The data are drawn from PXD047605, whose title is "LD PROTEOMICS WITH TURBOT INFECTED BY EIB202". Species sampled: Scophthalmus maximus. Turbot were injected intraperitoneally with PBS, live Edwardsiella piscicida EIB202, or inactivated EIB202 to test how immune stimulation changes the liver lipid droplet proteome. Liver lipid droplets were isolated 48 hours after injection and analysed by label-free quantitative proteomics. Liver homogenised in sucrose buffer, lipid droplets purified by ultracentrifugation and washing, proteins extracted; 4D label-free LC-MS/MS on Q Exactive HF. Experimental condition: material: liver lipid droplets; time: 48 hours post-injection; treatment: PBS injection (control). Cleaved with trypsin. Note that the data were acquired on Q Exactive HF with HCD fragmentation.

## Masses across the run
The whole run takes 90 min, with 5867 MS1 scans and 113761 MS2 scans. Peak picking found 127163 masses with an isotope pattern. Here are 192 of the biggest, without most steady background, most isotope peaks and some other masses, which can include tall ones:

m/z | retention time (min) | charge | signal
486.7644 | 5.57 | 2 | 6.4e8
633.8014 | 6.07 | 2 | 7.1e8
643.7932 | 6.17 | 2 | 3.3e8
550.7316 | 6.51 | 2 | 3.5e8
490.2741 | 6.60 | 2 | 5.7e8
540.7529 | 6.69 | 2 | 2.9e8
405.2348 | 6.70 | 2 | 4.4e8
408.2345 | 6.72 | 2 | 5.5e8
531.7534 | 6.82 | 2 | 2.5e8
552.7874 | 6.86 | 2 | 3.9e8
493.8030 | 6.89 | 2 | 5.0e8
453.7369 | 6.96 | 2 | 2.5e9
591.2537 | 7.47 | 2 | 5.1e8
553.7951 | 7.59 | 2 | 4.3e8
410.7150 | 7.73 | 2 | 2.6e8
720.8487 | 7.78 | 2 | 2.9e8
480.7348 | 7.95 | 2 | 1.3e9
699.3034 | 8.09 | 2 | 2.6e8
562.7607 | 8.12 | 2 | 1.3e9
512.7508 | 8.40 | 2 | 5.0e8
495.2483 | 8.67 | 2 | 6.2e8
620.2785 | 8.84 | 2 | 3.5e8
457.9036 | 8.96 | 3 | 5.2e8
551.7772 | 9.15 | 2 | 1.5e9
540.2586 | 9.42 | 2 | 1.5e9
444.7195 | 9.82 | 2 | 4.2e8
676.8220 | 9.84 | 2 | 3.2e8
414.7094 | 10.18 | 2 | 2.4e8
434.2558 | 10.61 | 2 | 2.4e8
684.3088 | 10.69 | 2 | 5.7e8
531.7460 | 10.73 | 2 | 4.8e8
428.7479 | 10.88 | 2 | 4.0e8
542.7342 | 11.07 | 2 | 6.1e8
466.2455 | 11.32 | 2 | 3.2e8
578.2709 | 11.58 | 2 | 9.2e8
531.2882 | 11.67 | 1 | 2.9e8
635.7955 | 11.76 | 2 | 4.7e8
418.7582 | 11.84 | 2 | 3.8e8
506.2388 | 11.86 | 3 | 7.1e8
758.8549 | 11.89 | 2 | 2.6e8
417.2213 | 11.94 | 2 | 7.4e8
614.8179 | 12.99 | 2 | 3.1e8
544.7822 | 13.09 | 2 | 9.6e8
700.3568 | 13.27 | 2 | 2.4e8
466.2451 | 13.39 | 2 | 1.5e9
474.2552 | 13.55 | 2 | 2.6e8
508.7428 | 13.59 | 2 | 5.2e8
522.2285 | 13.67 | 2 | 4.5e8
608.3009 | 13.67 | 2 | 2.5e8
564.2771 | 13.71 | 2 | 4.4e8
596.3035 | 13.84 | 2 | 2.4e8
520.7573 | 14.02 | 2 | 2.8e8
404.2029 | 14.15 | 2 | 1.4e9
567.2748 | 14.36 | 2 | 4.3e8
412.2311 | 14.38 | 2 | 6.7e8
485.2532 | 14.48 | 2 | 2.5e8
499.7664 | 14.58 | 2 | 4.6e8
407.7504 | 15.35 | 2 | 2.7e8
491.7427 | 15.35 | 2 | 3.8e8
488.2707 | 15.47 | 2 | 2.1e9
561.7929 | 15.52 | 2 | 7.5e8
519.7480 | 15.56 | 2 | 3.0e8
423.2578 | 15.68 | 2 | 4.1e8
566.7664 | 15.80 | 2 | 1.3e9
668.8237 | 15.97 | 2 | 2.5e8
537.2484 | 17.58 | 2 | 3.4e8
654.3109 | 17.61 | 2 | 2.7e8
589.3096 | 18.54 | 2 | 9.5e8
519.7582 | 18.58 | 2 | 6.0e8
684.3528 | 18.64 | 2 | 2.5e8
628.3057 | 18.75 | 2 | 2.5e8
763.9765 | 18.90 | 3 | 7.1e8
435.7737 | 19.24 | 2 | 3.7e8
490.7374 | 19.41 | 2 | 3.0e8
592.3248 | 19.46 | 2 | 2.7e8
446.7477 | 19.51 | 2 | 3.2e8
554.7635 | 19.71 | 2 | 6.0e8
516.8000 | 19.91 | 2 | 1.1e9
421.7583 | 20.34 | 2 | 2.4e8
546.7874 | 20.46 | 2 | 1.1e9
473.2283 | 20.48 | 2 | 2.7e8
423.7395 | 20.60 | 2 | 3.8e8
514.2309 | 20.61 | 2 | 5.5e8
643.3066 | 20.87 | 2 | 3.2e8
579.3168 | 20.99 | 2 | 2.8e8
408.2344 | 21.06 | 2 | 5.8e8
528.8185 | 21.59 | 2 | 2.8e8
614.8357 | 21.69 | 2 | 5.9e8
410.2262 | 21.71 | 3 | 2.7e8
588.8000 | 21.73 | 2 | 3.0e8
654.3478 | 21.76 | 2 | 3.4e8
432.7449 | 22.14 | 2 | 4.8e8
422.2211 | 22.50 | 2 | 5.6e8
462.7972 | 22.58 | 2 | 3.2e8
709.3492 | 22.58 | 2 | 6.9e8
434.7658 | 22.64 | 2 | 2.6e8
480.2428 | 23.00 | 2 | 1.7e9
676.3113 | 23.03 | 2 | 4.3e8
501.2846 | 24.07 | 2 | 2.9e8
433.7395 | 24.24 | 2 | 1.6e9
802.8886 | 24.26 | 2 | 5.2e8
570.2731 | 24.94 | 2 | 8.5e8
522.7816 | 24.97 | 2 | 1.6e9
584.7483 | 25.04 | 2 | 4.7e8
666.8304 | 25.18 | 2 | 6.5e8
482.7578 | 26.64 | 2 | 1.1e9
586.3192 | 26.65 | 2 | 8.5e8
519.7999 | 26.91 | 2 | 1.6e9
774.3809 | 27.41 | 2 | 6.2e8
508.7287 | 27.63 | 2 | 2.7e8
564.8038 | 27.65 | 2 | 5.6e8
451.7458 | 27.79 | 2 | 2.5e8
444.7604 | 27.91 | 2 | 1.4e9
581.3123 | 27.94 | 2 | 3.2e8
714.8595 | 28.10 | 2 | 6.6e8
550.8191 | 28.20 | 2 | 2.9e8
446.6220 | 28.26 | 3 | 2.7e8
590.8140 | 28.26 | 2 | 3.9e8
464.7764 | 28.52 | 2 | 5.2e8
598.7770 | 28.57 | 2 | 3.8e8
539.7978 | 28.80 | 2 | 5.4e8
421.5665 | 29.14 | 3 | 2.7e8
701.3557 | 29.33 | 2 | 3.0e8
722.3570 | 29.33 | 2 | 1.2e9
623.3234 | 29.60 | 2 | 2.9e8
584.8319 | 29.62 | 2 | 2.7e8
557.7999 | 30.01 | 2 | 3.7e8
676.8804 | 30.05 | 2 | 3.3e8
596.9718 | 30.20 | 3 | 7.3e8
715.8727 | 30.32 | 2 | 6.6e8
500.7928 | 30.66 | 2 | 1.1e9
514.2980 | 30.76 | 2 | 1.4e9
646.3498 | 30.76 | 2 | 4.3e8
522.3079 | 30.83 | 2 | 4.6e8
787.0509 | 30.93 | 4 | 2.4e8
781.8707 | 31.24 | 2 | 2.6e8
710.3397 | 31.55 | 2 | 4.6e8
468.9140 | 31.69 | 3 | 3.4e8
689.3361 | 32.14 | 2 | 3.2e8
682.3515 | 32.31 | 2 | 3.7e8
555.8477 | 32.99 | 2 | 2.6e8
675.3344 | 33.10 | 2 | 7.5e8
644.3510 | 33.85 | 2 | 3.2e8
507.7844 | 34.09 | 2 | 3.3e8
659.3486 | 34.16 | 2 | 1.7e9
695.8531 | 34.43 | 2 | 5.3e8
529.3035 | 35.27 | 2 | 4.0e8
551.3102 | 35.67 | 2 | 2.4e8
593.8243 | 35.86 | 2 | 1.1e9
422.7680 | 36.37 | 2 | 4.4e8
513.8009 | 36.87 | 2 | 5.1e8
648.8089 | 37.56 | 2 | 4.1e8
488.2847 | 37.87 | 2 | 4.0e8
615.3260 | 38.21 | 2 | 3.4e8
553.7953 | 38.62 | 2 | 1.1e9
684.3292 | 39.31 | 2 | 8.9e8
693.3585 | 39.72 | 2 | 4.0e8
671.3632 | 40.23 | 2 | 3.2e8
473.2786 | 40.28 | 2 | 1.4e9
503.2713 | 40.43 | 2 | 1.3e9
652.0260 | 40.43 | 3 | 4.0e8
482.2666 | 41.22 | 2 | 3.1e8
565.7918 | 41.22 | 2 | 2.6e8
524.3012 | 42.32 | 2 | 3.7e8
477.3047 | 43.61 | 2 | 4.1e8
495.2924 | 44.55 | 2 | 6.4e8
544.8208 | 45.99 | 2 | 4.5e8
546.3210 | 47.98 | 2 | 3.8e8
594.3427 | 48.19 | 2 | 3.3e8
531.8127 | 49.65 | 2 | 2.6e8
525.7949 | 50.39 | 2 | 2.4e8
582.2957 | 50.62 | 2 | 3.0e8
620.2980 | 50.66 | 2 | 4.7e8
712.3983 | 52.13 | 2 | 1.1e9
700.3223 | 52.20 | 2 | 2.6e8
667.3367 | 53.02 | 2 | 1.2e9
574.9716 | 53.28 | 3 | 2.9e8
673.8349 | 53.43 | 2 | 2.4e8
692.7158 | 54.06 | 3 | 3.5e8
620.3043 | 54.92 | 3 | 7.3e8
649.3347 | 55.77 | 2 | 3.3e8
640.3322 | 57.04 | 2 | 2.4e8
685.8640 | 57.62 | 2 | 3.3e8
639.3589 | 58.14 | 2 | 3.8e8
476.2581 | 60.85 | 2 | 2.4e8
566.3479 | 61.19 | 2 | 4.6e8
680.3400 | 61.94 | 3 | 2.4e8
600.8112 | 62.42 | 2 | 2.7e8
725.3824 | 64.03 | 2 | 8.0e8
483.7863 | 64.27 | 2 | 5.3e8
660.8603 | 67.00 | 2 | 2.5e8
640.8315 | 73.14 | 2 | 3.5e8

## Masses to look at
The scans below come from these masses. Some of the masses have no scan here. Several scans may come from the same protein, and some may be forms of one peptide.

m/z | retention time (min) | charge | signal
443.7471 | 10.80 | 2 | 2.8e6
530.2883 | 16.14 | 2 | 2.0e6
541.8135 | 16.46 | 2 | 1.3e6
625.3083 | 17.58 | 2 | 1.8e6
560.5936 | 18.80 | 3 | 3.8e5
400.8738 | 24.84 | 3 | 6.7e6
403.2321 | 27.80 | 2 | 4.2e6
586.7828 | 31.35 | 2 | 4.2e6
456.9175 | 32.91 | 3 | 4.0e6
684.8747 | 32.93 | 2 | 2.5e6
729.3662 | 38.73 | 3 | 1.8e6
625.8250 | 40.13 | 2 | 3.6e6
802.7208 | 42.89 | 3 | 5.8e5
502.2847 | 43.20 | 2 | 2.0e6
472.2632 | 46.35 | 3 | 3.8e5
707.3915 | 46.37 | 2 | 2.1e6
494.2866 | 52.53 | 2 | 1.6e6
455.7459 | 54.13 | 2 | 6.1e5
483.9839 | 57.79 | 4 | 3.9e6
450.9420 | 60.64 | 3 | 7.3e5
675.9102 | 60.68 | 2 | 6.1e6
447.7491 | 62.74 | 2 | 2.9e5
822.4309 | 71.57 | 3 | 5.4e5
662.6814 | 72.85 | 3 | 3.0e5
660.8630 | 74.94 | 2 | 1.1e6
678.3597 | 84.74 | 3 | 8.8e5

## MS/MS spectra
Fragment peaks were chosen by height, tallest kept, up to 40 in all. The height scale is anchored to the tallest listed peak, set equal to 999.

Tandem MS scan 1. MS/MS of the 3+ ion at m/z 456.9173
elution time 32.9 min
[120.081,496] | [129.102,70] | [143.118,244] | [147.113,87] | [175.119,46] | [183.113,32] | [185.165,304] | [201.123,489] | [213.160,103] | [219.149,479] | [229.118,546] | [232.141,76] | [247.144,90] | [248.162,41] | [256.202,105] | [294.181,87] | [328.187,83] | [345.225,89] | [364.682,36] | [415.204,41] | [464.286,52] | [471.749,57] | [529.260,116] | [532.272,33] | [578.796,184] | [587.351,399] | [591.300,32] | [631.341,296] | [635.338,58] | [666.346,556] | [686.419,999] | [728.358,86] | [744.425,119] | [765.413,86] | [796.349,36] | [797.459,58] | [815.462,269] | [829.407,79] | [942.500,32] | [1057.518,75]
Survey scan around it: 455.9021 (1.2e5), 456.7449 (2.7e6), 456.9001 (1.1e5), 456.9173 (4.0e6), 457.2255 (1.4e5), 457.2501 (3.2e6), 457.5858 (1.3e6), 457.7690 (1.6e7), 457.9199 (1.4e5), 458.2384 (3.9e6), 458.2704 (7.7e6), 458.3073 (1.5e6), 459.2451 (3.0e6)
Interpreted peaks:
  129.102 y1-H2O
  147.113 y1
  185.165 a2
  213.160 b2
  248.162 y2
  364.682 y6^2
  415.204 y7^2
  471.749 y8^2
  529.260 y9^2
  578.796 y10^2
  591.300 y5
  635.338 y11^2
  728.358 y6
  829.407 y7
  1057.518 y9
Peptide call: VLVDLTHDDITK
Confidence: 99%
From: Extended synaptotagmin-2-like (esyt2a, A0A8D3C8Y1)

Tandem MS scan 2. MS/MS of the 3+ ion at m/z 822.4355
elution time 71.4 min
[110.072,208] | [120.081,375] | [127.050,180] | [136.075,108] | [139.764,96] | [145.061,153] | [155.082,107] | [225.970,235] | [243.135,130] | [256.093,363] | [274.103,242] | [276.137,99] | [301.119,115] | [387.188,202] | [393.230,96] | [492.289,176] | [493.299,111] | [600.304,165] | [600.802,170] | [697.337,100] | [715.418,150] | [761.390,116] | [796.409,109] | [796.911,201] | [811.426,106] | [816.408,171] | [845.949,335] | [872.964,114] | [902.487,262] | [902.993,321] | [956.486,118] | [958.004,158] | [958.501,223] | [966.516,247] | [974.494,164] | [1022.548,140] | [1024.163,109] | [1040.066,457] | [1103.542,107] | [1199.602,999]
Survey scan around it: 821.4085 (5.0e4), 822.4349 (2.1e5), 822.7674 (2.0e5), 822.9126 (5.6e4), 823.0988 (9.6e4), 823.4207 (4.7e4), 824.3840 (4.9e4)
Interpreted peaks:
  110.072 H immonium
  120.081 F immonium
  127.050 b2-H2O
  145.061 b2
  243.135 int. EL
  256.093 b3-H2O
  274.103 b3
  387.188 b4
  600.304 y11^2
  600.802 y11^2+i
  715.418 y6
  796.409 y15^2
  796.911 y15^2+i
  845.949 y16^2
  902.487 y17^2
  902.993 y17^2+i
  956.486 y9-H2O
  958.004 y18-NH3^2
  958.501 y18-NH3^2+i
  966.516 y18^2
  974.494 y9
  1040.066 y19^2
  1199.602 y11
Peptide call: GSELFQLVAAHLPQSGDQLVEAR
Confidence: 90%
From: C2H2-type domain-containing protein (F2P81_020755, A0A6A4S1J0)

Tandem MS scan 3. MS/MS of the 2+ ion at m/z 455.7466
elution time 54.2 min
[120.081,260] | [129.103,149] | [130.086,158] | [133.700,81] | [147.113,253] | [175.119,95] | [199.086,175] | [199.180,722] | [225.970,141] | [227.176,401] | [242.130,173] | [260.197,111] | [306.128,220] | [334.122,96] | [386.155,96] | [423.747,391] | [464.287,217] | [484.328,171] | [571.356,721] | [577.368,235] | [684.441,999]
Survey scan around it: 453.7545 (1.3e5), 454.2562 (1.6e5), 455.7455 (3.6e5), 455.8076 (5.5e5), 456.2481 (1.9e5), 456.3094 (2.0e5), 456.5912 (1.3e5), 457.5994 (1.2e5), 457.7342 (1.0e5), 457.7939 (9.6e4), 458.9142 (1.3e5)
Interpreted peaks:
  120.081 F immonium
  129.103 y1-H2O
  130.086 y1-NH3
  147.113 y1
  260.197 y2
  306.128 a2
  334.122 b2
  423.747 p-CH4SO^2
  464.287 y4
  577.368 y5
Peptide call: M(+15.99)WLGFLK
Confidence: 99%
From: CCAAT-binding factor domain-containing protein (F2P81_015901, A0A6A4S810)

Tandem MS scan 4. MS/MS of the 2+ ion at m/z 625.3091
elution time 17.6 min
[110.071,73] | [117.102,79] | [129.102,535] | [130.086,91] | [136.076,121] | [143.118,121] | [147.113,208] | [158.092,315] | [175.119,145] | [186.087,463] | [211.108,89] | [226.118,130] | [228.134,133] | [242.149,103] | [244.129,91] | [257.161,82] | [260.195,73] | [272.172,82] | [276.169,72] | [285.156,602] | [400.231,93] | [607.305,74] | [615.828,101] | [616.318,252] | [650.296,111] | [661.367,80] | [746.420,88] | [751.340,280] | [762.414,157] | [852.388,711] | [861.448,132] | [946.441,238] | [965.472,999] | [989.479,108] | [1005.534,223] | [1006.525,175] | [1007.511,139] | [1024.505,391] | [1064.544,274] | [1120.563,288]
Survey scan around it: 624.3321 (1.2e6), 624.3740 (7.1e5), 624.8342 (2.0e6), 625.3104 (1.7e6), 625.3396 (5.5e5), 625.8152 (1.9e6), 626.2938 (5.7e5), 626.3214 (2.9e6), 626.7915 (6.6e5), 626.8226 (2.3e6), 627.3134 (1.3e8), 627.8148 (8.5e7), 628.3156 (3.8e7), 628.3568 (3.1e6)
Interpreted peaks:
  158.092 a2
  175.119 y1
  186.087 b2
  257.161 a3
  276.169 y2
  285.156 b3
  650.296 y5
  751.340 y6
  852.388 y7
  965.472 y8
  1064.544 y9
Peptide call: NAVLTTMNETR
Confidence: 90%
From: Isocitrate dehydrogenase [NAD] subunit, mitochondrial (SMAX5B_014529, A0A2U9BZM9)

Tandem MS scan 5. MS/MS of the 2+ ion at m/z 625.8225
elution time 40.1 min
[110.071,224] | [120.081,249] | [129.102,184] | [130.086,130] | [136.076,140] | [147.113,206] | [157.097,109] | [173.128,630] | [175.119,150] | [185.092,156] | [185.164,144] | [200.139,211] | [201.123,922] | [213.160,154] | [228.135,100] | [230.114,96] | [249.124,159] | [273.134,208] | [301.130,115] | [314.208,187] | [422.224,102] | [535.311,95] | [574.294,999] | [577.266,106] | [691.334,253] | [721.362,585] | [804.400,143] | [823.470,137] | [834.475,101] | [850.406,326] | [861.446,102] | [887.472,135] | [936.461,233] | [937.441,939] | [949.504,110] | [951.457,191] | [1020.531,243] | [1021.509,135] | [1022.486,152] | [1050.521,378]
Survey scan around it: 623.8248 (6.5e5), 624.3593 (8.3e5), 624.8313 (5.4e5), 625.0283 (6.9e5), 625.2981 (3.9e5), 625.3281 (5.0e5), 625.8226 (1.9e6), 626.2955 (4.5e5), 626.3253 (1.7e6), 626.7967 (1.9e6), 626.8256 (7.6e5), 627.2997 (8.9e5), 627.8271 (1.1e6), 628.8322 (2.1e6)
Interpreted peaks:
  120.081 F immonium
  157.097 int. PS-CO
  173.128 a2
  175.119 y1
  185.092 int. PS
  201.123 b2
  314.208 b3
  574.294 y6
  721.362 y7
  850.406 y8
  937.441 y9
  1050.521 y10
Peptide call: SLLSEFPSSAGR
Confidence: 99%
From: Chitobiosyldiphosphodolichol beta-mannosyltransferase (F2P81_015494, A0A6A4SQ59)

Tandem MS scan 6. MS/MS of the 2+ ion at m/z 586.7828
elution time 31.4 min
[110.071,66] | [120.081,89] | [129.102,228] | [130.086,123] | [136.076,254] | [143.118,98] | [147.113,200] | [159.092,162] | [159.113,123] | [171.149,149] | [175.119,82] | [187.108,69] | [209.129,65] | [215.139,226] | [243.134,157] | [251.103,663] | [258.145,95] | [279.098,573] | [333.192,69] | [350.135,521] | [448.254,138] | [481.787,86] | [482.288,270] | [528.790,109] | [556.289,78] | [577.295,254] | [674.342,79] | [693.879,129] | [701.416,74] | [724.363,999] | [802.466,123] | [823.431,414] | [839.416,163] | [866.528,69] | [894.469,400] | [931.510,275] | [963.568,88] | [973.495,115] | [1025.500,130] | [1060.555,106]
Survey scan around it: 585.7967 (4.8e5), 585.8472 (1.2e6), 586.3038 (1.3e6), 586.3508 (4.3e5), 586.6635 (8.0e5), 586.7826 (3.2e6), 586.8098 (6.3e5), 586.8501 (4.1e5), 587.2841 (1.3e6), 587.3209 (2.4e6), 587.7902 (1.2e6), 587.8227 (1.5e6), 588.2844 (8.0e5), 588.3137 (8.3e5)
Interpreted peaks:
  120.081 F immonium
  136.076 Y immonium
  175.119 y1
  251.103 a2
  279.098 b2
  350.135 b3
  448.254 y4
  577.295 y5
  724.363 y6
  823.431 y7
  894.469 y8
Peptide call: DYAVFETATR
Confidence: 99%
From: Isocitrate dehydrogenase [NAD] subunit, mitochondrial (SMAX5B_014529, A0A2U9BZM9)
Likely co-fragmented peptide: LEETLEQLAK (2+), giving y1 147.113, b2 243.134, y6 701.416, y7 802.466, y8 931.510, y9 1060.555

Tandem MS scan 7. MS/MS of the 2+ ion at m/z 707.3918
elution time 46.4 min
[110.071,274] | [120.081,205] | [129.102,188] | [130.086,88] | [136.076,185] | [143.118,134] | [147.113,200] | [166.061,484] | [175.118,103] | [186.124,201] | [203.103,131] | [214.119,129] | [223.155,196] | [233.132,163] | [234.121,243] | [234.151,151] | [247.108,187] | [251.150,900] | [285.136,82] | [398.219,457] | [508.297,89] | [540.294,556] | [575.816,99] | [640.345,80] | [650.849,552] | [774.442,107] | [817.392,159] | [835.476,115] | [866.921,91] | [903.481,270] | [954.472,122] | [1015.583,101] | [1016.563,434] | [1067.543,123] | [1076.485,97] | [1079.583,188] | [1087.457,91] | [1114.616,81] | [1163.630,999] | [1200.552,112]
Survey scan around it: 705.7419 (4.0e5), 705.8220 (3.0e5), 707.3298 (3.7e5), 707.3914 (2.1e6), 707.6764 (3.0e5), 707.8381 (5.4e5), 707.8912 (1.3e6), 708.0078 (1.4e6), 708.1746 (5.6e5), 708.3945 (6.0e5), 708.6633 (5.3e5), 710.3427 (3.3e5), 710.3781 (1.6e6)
Interpreted peaks:
  110.071 H immonium
  120.081 F immonium
  129.102 y1-H2O
  130.086 y1-NH3
  147.113 y1
  223.155 a2
  251.150 b2
  285.136 int. HF
  398.219 b3
  640.345 b5
  650.849 y11^2
  774.442 y7
  903.481 y8
  954.472 b8
  1016.563 y9
  1067.543 b9
  1163.630 y10
Peptide call: IHFIEAQDLLSK
Confidence: 99%
From: Extended synaptotagmin-2-like (esyt2a, A0A8D3C8Y1)

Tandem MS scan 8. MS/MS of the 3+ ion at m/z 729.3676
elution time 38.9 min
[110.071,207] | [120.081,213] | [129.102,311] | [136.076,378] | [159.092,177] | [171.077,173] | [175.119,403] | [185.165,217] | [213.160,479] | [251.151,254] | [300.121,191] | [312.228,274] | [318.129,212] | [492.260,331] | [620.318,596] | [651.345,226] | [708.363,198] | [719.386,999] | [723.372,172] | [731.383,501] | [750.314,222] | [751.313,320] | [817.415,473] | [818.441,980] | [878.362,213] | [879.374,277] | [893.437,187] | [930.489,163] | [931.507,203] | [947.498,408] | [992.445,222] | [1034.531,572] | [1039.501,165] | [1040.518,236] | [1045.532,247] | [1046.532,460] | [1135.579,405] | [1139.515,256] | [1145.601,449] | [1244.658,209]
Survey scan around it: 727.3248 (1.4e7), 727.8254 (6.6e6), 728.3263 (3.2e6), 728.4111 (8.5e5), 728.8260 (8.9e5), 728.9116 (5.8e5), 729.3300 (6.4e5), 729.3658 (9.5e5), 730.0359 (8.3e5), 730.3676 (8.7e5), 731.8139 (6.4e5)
Interpreted peaks:
  110.071 H immonium
  175.119 y1
  251.151 b2
  300.121 int. TSE-H2O
  318.129 int. TSE
  492.260 y4
  620.318 y5
  651.345 b6
  708.363 b7
  719.386 y6
  723.372 p-H2O^3
  893.437 b9
  947.498 y8
  1034.531 y9
  1135.579 y10
Peptide call: LHTADIGGQGTTSEVVQSVMR
Confidence: 99%
From: Isocitrate dehydrogenase [NAD] subunit, mitochondrial (SMAX5B_014529, A0A2U9BZM9)

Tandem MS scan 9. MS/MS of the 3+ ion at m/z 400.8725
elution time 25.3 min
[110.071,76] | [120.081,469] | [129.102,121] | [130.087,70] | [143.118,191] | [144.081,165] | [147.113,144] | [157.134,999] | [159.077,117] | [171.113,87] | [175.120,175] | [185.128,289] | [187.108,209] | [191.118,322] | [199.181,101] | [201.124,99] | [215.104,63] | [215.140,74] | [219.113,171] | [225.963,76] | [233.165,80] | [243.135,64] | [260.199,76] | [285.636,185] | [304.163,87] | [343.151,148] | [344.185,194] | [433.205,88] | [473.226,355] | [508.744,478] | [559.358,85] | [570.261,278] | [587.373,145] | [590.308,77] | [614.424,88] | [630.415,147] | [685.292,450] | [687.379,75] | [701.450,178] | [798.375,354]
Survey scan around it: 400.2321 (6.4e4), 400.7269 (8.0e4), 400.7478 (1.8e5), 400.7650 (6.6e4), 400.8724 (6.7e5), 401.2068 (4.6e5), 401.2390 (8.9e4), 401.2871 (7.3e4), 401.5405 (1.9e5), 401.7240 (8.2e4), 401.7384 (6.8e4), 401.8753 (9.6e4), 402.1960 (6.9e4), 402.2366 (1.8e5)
Interpreted peaks:
  110.071 H immonium
  120.081 F immonium
  157.134 a2
  175.120 y1
  185.128 b2
  191.118 int. AF-CO
  219.113 int. AF
  285.636 y4^2
  304.163 y2
  343.151 y5^2
  433.205 y3
  473.226 y7^2
  508.744 y8^2
  570.261 y4
  685.292 y5
  798.375 y6
Peptide call: ALAFLDHEER
Confidence: 99%
From: Extended synaptotagmin-2-like (esyt2a, A0A8D3C8Y1)

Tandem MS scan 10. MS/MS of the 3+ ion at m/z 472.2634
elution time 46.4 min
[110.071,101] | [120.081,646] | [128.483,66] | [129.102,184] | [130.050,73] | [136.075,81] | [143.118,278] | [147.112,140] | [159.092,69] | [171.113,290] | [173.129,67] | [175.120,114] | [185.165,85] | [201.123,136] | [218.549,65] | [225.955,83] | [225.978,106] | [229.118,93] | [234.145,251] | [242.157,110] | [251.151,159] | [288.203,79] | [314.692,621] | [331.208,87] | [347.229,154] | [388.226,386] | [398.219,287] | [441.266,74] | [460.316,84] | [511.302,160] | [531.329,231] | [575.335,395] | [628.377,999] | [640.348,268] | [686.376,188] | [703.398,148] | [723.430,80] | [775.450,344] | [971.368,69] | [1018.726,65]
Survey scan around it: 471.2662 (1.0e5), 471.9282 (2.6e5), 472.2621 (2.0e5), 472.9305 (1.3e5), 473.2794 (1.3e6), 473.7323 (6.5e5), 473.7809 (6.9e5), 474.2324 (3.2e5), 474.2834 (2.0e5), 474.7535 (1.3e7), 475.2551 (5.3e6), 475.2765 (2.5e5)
Interpreted peaks:
  110.071 H immonium
  120.081 F immonium
  129.102 y1-H2O
  147.112 y1
  234.145 y2
  251.151 b2
  347.229 y3
  398.219 b3
  460.316 y4
  511.302 b4
  575.335 y5
  640.348 b5
  686.376 y6-NH3
  703.398 y6
Peptide call: IHFIEAQDLLSK at M+1
Confidence: 99%
From: Extended synaptotagmin-2-like (esyt2a, A0A8D3C8Y1)

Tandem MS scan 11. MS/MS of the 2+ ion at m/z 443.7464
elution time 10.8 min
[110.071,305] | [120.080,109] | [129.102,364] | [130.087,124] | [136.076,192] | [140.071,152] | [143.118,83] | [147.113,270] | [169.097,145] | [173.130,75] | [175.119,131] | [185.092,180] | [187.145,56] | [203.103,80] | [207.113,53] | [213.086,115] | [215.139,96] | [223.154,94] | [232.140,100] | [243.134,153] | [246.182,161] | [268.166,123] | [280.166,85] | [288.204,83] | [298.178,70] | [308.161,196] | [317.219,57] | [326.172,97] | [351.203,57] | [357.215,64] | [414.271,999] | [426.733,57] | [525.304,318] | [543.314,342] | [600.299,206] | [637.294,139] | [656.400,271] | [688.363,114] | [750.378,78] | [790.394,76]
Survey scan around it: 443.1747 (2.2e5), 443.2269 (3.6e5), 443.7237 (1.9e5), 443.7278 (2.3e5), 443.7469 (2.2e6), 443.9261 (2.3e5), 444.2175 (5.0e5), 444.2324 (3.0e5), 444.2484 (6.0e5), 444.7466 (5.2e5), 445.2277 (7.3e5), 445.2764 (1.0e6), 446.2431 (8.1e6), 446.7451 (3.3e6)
Interpreted peaks:
  129.102 y1-H2O
  130.087 y1-NH3
  147.113 y1
  169.097 int. PA
  187.145 int. TI-CO
  203.103 a2
  213.086 b2-H2O
  215.139 int. TI
  243.134 int. IE
  246.182 y2
  268.166 int. PAV
  317.219 y3
  326.172 b3-H2O
  414.271 y4
  525.304 y5-H2O
  543.314 y5
  656.400 y6
Peptide call: ETIEPAVK
Confidence: 99%
From: Extended synaptotagmin-2-like (esyt2a, A0A8D3C8Y1)

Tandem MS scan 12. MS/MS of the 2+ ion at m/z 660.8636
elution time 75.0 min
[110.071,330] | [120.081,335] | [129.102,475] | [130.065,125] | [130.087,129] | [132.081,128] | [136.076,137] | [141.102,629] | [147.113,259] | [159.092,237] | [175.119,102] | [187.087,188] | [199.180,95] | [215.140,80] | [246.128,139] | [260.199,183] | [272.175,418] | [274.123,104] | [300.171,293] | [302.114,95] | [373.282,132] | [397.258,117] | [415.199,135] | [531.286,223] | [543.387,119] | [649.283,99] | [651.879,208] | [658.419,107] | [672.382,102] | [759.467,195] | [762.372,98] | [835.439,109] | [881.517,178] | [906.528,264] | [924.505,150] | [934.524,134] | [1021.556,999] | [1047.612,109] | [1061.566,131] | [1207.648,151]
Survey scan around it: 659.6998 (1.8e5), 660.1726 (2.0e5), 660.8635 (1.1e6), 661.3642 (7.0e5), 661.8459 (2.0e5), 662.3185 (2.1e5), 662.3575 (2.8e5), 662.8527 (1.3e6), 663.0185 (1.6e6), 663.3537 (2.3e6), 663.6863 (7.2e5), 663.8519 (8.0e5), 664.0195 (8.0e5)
Interpreted peaks:
  120.081 F immonium
  129.102 y1-H2O
  130.087 y1-NH3
  147.113 y1
  159.092 W immonium
  260.199 y2
  272.175 a2
  300.171 b2
  302.114 int. WD
  373.282 y3
  415.199 b3
  543.387 y5
  658.419 y6
  759.467 y7
  906.528 y8
  1021.556 y9
  1207.648 y10
Peptide call: LWDFTDGILIK
Confidence: 99%
From: C2H2-type domain-containing protein (F2P81_020755, A0A6A4S1J0)

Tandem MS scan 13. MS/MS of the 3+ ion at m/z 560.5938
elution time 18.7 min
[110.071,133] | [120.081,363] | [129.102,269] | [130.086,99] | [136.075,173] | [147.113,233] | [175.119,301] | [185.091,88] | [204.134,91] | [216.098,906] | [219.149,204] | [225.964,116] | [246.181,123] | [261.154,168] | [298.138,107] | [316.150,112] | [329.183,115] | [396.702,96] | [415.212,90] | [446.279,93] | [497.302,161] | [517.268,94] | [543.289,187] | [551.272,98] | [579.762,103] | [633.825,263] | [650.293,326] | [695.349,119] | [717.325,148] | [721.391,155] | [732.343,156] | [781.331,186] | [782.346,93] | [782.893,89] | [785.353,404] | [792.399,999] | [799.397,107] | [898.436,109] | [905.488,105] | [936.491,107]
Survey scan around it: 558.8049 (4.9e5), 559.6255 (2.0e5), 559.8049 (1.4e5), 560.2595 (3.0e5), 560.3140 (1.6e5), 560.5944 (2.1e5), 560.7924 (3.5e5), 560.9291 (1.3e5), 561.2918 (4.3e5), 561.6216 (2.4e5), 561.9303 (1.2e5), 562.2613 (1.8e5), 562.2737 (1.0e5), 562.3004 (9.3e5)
Interpreted peaks:
  175.119 y1
  216.098 b2
  298.138 int. SEV-H2O
  316.150 int. SEV
  650.293 y5
  732.343 y12^2
  781.331 y6
  785.353 b7
  898.436 b8
Peptide call: SQSRPNDIMSEVC(+57.02)R at M+1
Confidence: 90%
Likely co-fragmented peptide: TNLPSNTAFR (2+), giving b3 329.183, y6 695.349, y7 792.399, b8 799.397, y8 905.488

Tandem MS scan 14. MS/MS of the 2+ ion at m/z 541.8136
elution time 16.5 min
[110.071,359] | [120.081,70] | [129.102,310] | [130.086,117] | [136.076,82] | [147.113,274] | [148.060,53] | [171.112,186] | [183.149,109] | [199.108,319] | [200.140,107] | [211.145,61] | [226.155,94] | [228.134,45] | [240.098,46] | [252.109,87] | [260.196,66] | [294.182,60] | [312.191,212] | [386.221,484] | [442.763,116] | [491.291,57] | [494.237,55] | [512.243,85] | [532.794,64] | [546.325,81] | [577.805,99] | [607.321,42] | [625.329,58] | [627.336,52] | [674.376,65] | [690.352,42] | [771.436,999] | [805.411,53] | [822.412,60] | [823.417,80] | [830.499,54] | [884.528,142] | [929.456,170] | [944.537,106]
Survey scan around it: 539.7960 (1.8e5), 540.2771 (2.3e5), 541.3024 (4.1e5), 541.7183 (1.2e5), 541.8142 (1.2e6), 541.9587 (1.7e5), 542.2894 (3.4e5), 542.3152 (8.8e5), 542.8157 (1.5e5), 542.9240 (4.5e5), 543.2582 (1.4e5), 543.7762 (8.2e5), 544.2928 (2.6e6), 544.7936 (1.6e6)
Interpreted peaks:
  129.102 y1-H2O
  130.086 y1-NH3
  147.113 y1
  171.112 a2
  183.149 int. PL-CO
  199.108 b2
  211.145 int. PL
  260.196 y2
  294.182 b3-H2O
  312.191 b3
  386.221 y8^2
  442.763 y9^2
  491.291 y10^2
  512.243 int. PQGSAA
  546.325 y6
  674.376 y7
  771.436 y8
  805.411 b9-H2O
  884.528 y9
Peptide call: TPLPQGSAAIK
Confidence: 99%
From: C2H2-type domain-containing protein (F2P81_020755, A0A6A4S1J0)
Likely co-fragmented peptide: HNLELTNIK (2+), giving b2 252.109, b4 494.237, b5 607.321, b7 822.412, y7 830.499, y8 944.537

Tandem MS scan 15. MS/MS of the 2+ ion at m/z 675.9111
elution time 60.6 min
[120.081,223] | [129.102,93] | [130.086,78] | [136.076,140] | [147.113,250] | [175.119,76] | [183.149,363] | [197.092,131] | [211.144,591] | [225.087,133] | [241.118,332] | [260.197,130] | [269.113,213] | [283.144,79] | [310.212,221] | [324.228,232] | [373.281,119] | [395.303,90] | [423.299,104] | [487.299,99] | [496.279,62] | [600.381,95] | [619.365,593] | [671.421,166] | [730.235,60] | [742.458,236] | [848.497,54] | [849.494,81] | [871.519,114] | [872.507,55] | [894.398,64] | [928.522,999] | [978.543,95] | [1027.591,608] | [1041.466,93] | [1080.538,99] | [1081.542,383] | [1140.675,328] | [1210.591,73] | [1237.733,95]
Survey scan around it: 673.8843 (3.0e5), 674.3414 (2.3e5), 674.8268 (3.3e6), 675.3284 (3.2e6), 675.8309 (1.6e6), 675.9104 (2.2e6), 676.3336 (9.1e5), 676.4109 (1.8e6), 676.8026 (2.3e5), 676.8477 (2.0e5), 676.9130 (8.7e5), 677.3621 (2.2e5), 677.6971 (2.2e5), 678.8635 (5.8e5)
Interpreted peaks:
  175.119 y1
  183.149 a2
  211.144 b2
  310.212 int. PLV
  324.228 b3
  395.303 a4
  423.299 b4
  487.299 y4
  496.279 int. PLVGE
  600.381 y5
  619.365 y12^2
  671.421 y6
  742.458 y7
  928.522 y9
  1027.591 y10
  1140.675 y11
  1237.733 y12
Peptide call: IPLVGEAALAQLR
Confidence: 99%
From: Extended synaptotagmin-2-like (esyt2a, A0A8D3C8Y1)

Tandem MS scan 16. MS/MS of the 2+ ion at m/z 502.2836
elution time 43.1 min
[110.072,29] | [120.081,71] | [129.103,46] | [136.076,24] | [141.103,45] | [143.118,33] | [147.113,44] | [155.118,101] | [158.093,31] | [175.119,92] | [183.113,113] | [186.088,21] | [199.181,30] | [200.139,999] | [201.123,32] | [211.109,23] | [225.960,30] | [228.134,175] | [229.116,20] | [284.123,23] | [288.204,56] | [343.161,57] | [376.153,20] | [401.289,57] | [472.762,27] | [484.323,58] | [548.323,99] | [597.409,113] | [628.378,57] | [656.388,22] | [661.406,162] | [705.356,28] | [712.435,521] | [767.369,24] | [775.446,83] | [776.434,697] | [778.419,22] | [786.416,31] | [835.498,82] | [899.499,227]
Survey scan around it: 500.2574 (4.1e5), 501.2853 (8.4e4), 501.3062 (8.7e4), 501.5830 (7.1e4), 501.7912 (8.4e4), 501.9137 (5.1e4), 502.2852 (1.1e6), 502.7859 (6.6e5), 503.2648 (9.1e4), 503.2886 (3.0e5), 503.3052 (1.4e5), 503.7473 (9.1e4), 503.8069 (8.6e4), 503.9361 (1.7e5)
Interpreted peaks:
  158.093 y1-NH3
  175.119 y1
  200.139 a2
  211.109 b2-NH3
  228.134 b2
  288.204 y2
  343.161 b3
  376.153 int. DIM(+15.99)
  401.289 y3
  484.323 y4-CH4SO
  548.323 y4
  597.409 y5-CH4SO
  661.406 y5
  712.435 y6-CH4SO
  776.434 y6
Peptide call: NIDIM(+15.99)IIR
Confidence: 99%
From: Isocitrate dehydrogenase [NAD] subunit, mitochondrial (SMAX5B_014529, A0A2U9BZM9)

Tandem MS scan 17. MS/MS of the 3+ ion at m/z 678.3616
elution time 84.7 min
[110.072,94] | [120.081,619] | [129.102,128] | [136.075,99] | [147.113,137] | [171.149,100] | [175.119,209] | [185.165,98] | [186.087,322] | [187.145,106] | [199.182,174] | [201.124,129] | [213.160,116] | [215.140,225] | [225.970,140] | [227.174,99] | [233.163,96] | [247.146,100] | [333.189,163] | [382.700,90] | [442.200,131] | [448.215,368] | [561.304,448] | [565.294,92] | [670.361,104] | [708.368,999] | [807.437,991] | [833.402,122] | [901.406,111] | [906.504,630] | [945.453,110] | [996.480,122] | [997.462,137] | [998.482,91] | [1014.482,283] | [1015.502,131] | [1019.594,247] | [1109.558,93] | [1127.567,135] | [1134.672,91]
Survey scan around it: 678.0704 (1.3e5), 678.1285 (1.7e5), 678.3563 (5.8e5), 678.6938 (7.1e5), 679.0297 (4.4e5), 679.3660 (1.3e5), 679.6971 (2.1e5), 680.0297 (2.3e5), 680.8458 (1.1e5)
Interpreted peaks:
  120.081 F immonium
  175.119 y1
  185.165 int. LV-CO
  186.087 b2
  199.182 int. LL-CO
  201.124 int. LS
  213.160 int. LV
  227.174 int. LL
  247.146 int. VF
  333.189 y3
  448.215 y4
  561.304 y5
  708.368 y6
  807.437 y7
  901.406 b10
  906.504 y8
  996.480 b11-H2O
  997.462 b11-NH3
  1014.482 b11
  1019.594 y9
  1109.558 b12-H2O
  1127.567 b12
Peptide call: GQANDGLSSALLVVFLDSAR
Confidence: 99%
From: Extended synaptotagmin-2-like (esyt2a, A0A8D3C8Y1)

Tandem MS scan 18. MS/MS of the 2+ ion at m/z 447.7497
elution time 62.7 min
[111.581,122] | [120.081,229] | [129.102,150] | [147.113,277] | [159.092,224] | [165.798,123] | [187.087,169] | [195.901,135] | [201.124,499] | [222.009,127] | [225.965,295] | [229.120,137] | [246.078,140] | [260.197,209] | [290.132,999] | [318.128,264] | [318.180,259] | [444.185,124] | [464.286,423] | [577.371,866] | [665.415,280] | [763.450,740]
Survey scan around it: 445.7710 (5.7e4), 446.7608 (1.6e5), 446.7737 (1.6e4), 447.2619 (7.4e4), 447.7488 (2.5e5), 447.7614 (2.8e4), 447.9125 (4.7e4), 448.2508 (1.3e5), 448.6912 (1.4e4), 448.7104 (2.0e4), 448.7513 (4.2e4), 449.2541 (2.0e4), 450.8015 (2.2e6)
Compared with scan 3, the neutral mass is about 15.99 Da lighter. The peaks in common include scan 3's y1, y2, y4 and y5. Moved by the same mass: that scan's b2 to 318.128.
Interpreted peaks:
  120.081 F immonium
  129.102 y1-H2O
  147.113 y1
  159.092 W immonium
  260.197 y2
  290.132 a2
  318.128 b2
  318.180 int. LGF
  464.286 y4
  577.371 y5
  763.450 y6
Peptide call: MWLGFLK
Confidence: 99%
From: CCAAT-binding factor domain-containing protein (F2P81_015901, A0A6A4S810)

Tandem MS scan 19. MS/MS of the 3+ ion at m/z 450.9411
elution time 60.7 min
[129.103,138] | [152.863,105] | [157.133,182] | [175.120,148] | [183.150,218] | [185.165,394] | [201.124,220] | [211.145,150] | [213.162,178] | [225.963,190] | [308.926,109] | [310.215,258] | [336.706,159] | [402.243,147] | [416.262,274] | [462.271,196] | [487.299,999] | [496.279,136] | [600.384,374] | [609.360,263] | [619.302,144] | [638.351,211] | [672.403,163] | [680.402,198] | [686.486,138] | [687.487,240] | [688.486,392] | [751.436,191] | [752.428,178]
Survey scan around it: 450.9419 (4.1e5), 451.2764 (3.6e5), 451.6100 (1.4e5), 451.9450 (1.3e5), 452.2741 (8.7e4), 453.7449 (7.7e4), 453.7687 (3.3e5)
The same neutral mass as scan 15, at another charge and at about the same time. Recurring here: that scan's b2, y1, y4 and y5.
Interpreted peaks:
  175.120 y1
  183.150 a2
  185.165 int. LV-CO
  211.145 b2
  213.162 int. LV
  310.215 int. PLV
  416.262 y3
  487.299 y4
  496.279 int. PLVGE
  600.384 y5
  609.360 b6
  680.402 b7
  751.436 b8
Peptide call: IPLVGEAALAQLR
Confidence: 99%
From: Extended synaptotagmin-2-like (esyt2a, A0A8D3C8Y1)

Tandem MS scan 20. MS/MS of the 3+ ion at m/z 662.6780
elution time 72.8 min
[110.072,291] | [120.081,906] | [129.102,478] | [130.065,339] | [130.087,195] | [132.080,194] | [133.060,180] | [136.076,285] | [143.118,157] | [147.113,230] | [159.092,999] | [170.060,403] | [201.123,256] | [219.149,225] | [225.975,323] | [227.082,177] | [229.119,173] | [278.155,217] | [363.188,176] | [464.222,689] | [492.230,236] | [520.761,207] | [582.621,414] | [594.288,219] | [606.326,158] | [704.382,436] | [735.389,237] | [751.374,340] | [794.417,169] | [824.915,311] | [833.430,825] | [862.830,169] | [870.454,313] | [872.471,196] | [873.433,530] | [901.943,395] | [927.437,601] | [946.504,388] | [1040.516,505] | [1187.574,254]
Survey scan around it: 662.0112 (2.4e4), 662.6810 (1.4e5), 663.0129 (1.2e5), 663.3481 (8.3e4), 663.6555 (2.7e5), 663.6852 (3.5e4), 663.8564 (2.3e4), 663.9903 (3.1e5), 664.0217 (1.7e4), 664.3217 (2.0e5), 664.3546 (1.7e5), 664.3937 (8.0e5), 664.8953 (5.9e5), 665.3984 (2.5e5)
Interpreted peaks:
  110.072 H immonium
  120.081 F immonium
  129.102 y1-H2O
  130.087 y1-NH3
  147.113 y1
  201.123 int. DI-CO
  229.119 int. DI
  363.188 y3
  464.222 b8^2
  492.230 y4
  520.761 b9^2
  704.382 y6
  833.430 y7
  927.437 b8
  946.504 y8
  1040.516 b9
Peptide call: KHANDVFDILEVLESEK
Confidence: 90%
From: CCAAT-binding factor domain-containing protein (F2P81_015901, A0A6A4S810)

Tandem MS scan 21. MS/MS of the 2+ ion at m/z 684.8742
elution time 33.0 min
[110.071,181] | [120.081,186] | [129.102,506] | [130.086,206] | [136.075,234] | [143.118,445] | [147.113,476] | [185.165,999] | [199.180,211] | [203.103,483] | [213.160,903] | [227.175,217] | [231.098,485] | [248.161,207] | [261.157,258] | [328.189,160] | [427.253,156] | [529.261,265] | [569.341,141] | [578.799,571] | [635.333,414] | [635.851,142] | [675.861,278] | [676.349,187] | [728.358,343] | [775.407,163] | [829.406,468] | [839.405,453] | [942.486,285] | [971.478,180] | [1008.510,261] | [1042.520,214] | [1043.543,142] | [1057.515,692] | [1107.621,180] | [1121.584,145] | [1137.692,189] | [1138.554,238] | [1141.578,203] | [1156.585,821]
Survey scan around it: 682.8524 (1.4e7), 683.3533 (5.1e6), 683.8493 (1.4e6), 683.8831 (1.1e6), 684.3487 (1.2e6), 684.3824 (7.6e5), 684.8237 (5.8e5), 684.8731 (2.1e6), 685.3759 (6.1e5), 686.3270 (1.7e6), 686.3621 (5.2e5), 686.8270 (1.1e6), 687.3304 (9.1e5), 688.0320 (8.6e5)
The same neutral mass as scan 1, in a different charge state and at about the same time. The peaks in common include that scan's y1, y2, y6, y7, y9, y9^2, y10^2 and y11^2.
Interpreted peaks:
  110.071 H immonium
  129.102 y1-H2O
  130.086 y1-NH3
  147.113 y1
  185.165 a2
  213.160 b2
  248.161 y2
  328.189 int. LVD
  427.253 b4
  529.261 y9^2
  578.799 y10^2
  635.333 y11^2
  675.861 p-H2O^2
  728.358 y6
  829.406 y7
  942.486 y8
  1057.515 y9
  1121.584 b10
  1156.585 y10
Peptide call: VLVDLTHDDITK
Confidence: 99%
From: Extended synaptotagmin-2-like (esyt2a, A0A8D3C8Y1)

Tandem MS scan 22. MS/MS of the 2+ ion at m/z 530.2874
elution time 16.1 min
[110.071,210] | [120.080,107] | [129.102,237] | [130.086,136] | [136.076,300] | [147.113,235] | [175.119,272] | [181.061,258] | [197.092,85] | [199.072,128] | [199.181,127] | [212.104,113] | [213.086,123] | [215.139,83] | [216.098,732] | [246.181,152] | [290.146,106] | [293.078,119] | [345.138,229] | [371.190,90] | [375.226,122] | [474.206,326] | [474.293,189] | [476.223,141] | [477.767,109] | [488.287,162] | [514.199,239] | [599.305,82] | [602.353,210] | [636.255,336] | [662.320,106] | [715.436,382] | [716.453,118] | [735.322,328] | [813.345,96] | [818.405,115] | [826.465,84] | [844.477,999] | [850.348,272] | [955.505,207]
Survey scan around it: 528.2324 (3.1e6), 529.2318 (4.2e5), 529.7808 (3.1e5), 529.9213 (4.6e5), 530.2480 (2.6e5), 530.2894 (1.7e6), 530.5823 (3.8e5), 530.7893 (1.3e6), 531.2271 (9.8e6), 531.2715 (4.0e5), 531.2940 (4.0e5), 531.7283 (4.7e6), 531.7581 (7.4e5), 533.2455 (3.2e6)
Interpreted peaks:
  129.102 y1-H2O
  130.086 y1-NH3
  147.113 y1
  199.072 b2-NH3
  216.098 b2
  246.181 y2
  345.138 b3
  371.190 int. QEL
  375.226 y3
  474.293 y4
  477.767 y8-H2O^2
  602.353 y5
  715.436 y6
  826.465 y7-H2O
  844.477 y7
  955.505 y8-NH3
Peptide call: SQELQVEVK
Confidence: 99%
From: Extended synaptotagmin-2-like (esyt2a, A0A8D3C8Y1)
Likely co-fragmented peptide: NPDVC(+57.02)WDR (2+), giving y1 175.119, b2 212.104, y2 290.146, y3 476.223, y4 636.255, y5 735.322, y6 850.348

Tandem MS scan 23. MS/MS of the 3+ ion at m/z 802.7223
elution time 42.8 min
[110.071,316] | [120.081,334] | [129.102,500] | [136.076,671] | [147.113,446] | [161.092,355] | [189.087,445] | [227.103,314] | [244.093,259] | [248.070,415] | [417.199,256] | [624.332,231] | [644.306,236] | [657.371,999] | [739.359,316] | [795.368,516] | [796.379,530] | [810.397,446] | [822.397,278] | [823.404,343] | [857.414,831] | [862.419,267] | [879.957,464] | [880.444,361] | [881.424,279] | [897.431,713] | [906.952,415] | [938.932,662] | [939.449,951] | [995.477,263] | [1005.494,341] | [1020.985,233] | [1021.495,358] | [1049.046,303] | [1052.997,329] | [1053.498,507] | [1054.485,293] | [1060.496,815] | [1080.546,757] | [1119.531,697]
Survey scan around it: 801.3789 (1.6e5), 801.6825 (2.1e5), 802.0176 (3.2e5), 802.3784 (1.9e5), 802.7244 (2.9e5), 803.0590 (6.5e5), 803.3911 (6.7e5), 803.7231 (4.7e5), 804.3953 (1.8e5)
Interpreted peaks:
  110.071 H immonium
  136.076 Y immonium
  161.092 a2
  189.087 b2
  417.199 b4
  657.371 y6
  857.414 y15^2
  906.952 y16-CH4SO^2
  938.932 y16^2
  995.477 y17^2
  1052.997 y18^2
  1053.498 y18^2+i
Peptide call: TSLDLYANVM(+15.99)HC(+57.02)QSLPGVQTR
Confidence: 90%
From: Isocitrate dehydrogenase [NAD] subunit, mitochondrial (SMAX5B_014529, A0A2U9BZM9)
Likely co-fragmented peptide: GAWVHPEIDNPEYSADSNIYK (3+), giving y1 147.113, y5 624.332, y6 739.359, y7 810.397, y8 897.431, y9 1060.496, b10 1119.531

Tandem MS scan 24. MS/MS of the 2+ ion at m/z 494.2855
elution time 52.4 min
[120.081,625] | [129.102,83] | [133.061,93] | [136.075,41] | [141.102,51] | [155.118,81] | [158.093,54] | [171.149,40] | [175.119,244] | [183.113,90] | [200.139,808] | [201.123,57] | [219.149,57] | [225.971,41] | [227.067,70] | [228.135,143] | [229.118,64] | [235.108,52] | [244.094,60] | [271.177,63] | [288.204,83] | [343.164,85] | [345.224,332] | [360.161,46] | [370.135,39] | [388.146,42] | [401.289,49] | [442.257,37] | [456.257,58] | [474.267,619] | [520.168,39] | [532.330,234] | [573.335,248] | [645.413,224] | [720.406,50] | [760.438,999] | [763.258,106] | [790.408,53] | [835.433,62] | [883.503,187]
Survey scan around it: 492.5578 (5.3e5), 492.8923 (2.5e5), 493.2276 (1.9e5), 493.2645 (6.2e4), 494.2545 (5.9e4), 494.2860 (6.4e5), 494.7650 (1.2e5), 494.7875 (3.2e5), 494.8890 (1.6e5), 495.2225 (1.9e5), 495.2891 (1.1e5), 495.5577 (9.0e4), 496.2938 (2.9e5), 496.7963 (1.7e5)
Against scan 16, this peptide measures about 16.00 Da lighter. The peaks in common include scan 16's b2, b3, y1, y2 and y3. Shifted by that mass: that scan's y4 to 532.330, y5 to 645.413, y6 to 760.438.
Interpreted peaks:
  158.093 y1-NH3
  175.119 y1
  200.139 a2
  201.123 int. ID-CO
  228.135 b2
  229.118 int. ID
  271.177 y2-NH3
  288.204 y2
  343.164 b3
  360.161 int. DIM
  401.289 y3
  532.330 y4
  645.413 y5
  760.438 y6
Peptide call: NIDIMIIR
Confidence: 99%
From: Isocitrate dehydrogenase [NAD] subunit, mitochondrial (SMAX5B_014529, A0A2U9BZM9)

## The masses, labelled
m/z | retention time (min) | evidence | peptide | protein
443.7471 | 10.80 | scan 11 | ETIEPAVK | esyt2a
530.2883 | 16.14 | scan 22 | SQELQVEVK | esyt2a
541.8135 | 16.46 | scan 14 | TPLPQGSAAIK | C2H2-type domain-containing protein (A0A6A4S1J0)
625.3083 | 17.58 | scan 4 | NAVLTTMNETR | Isocitrate dehydrogenase [NAD] subunit, mitochondrial (A0A2U9BZM9)
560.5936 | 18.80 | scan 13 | SQSRPNDIMSEVC(+57.02)R at M+1 | -
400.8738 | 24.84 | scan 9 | ALAFLDHEER | esyt2a
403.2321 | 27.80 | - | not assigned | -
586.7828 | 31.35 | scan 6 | DYAVFETATR | Isocitrate dehydrogenase [NAD] subunit, mitochondrial (A0A2U9BZM9)
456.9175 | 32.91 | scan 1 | VLVDLTHDDITK | esyt2a
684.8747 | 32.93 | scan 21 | VLVDLTHDDITK | esyt2a
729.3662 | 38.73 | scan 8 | LHTADIGGQGTTSEVVQSVMR | Isocitrate dehydrogenase [NAD] subunit, mitochondrial (A0A2U9BZM9)
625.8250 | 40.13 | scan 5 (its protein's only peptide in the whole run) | SLLSEFPSSAGR | Chitobiosyldiphosphodolichol beta-mannosyltransferase (A0A6A4SQ59) (rests on one peptide)
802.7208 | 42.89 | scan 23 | TSLDLYANVM(+15.99)HC(+57.02)QSLPGVQTR | Isocitrate dehydrogenase [NAD] subunit, mitochondrial (A0A2U9BZM9)
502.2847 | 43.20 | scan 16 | NIDIM(+15.99)IIR | Isocitrate dehydrogenase [NAD] subunit, mitochondrial (A0A2U9BZM9)
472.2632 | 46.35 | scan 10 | IHFIEAQDLLSK at M+1 | esyt2a
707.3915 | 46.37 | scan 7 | IHFIEAQDLLSK | esyt2a
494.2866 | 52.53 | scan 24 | NIDIMIIR | Isocitrate dehydrogenase [NAD] subunit, mitochondrial (A0A2U9BZM9)
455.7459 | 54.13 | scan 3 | M(+15.99)WLGFLK | CCAAT-binding factor domain-containing protein (A0A6A4S810)
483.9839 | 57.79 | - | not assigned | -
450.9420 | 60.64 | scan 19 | IPLVGEAALAQLR | esyt2a
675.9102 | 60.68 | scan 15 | IPLVGEAALAQLR | esyt2a
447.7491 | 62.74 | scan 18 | MWLGFLK | CCAAT-binding factor domain-containing protein (A0A6A4S810)
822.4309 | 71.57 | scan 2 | GSELFQLVAAHLPQSGDQLVEAR | C2H2-type domain-containing protein (A0A6A4S1J0)
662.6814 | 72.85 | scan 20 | KHANDVFDILEVLESEK | CCAAT-binding factor domain-containing protein (A0A6A4S810)
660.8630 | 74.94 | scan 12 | LWDFTDGILIK | C2H2-type domain-containing protein (A0A6A4S1J0)
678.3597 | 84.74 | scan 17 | GQANDGLSSALLVVFLDSAR | esyt2a

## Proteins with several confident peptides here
- Scans 1, 7, 9, 10, 11, 15, 17, 19, 21 and 22: 7 peptides of Extended synaptotagmin-2-like (esyt2a, A0A8D3C8Y1). These scans cover residues 105-114, 161-168, 309-321, 331-342, 469-488, 560-568 and 868-879 of its 898 residues.
- Scans 2, 12 and 14: 3 peptides of C2H2-type domain-containing protein (F2P81_020755, A0A6A4S1J0). These scans cover residues 84-94, 126-148 and 722-732 of its 942 residues.
- Scans 3, 18 and 20: 2 peptides of CCAAT-binding factor domain-containing protein (F2P81_015901, A0A6A4S810). These scans cover residues 38-54 and 268-274 of its 610 residues.
- Scans 4, 6, 8, 16, 23 and 24: 5 peptides of Isocitrate dehydrogenase [NAD] subunit, mitochondrial (SMAX5B_014529, A0A2U9BZM9). These scans cover residues 217-237, 240-247, 382-391 and 430-461 of its 473 residues.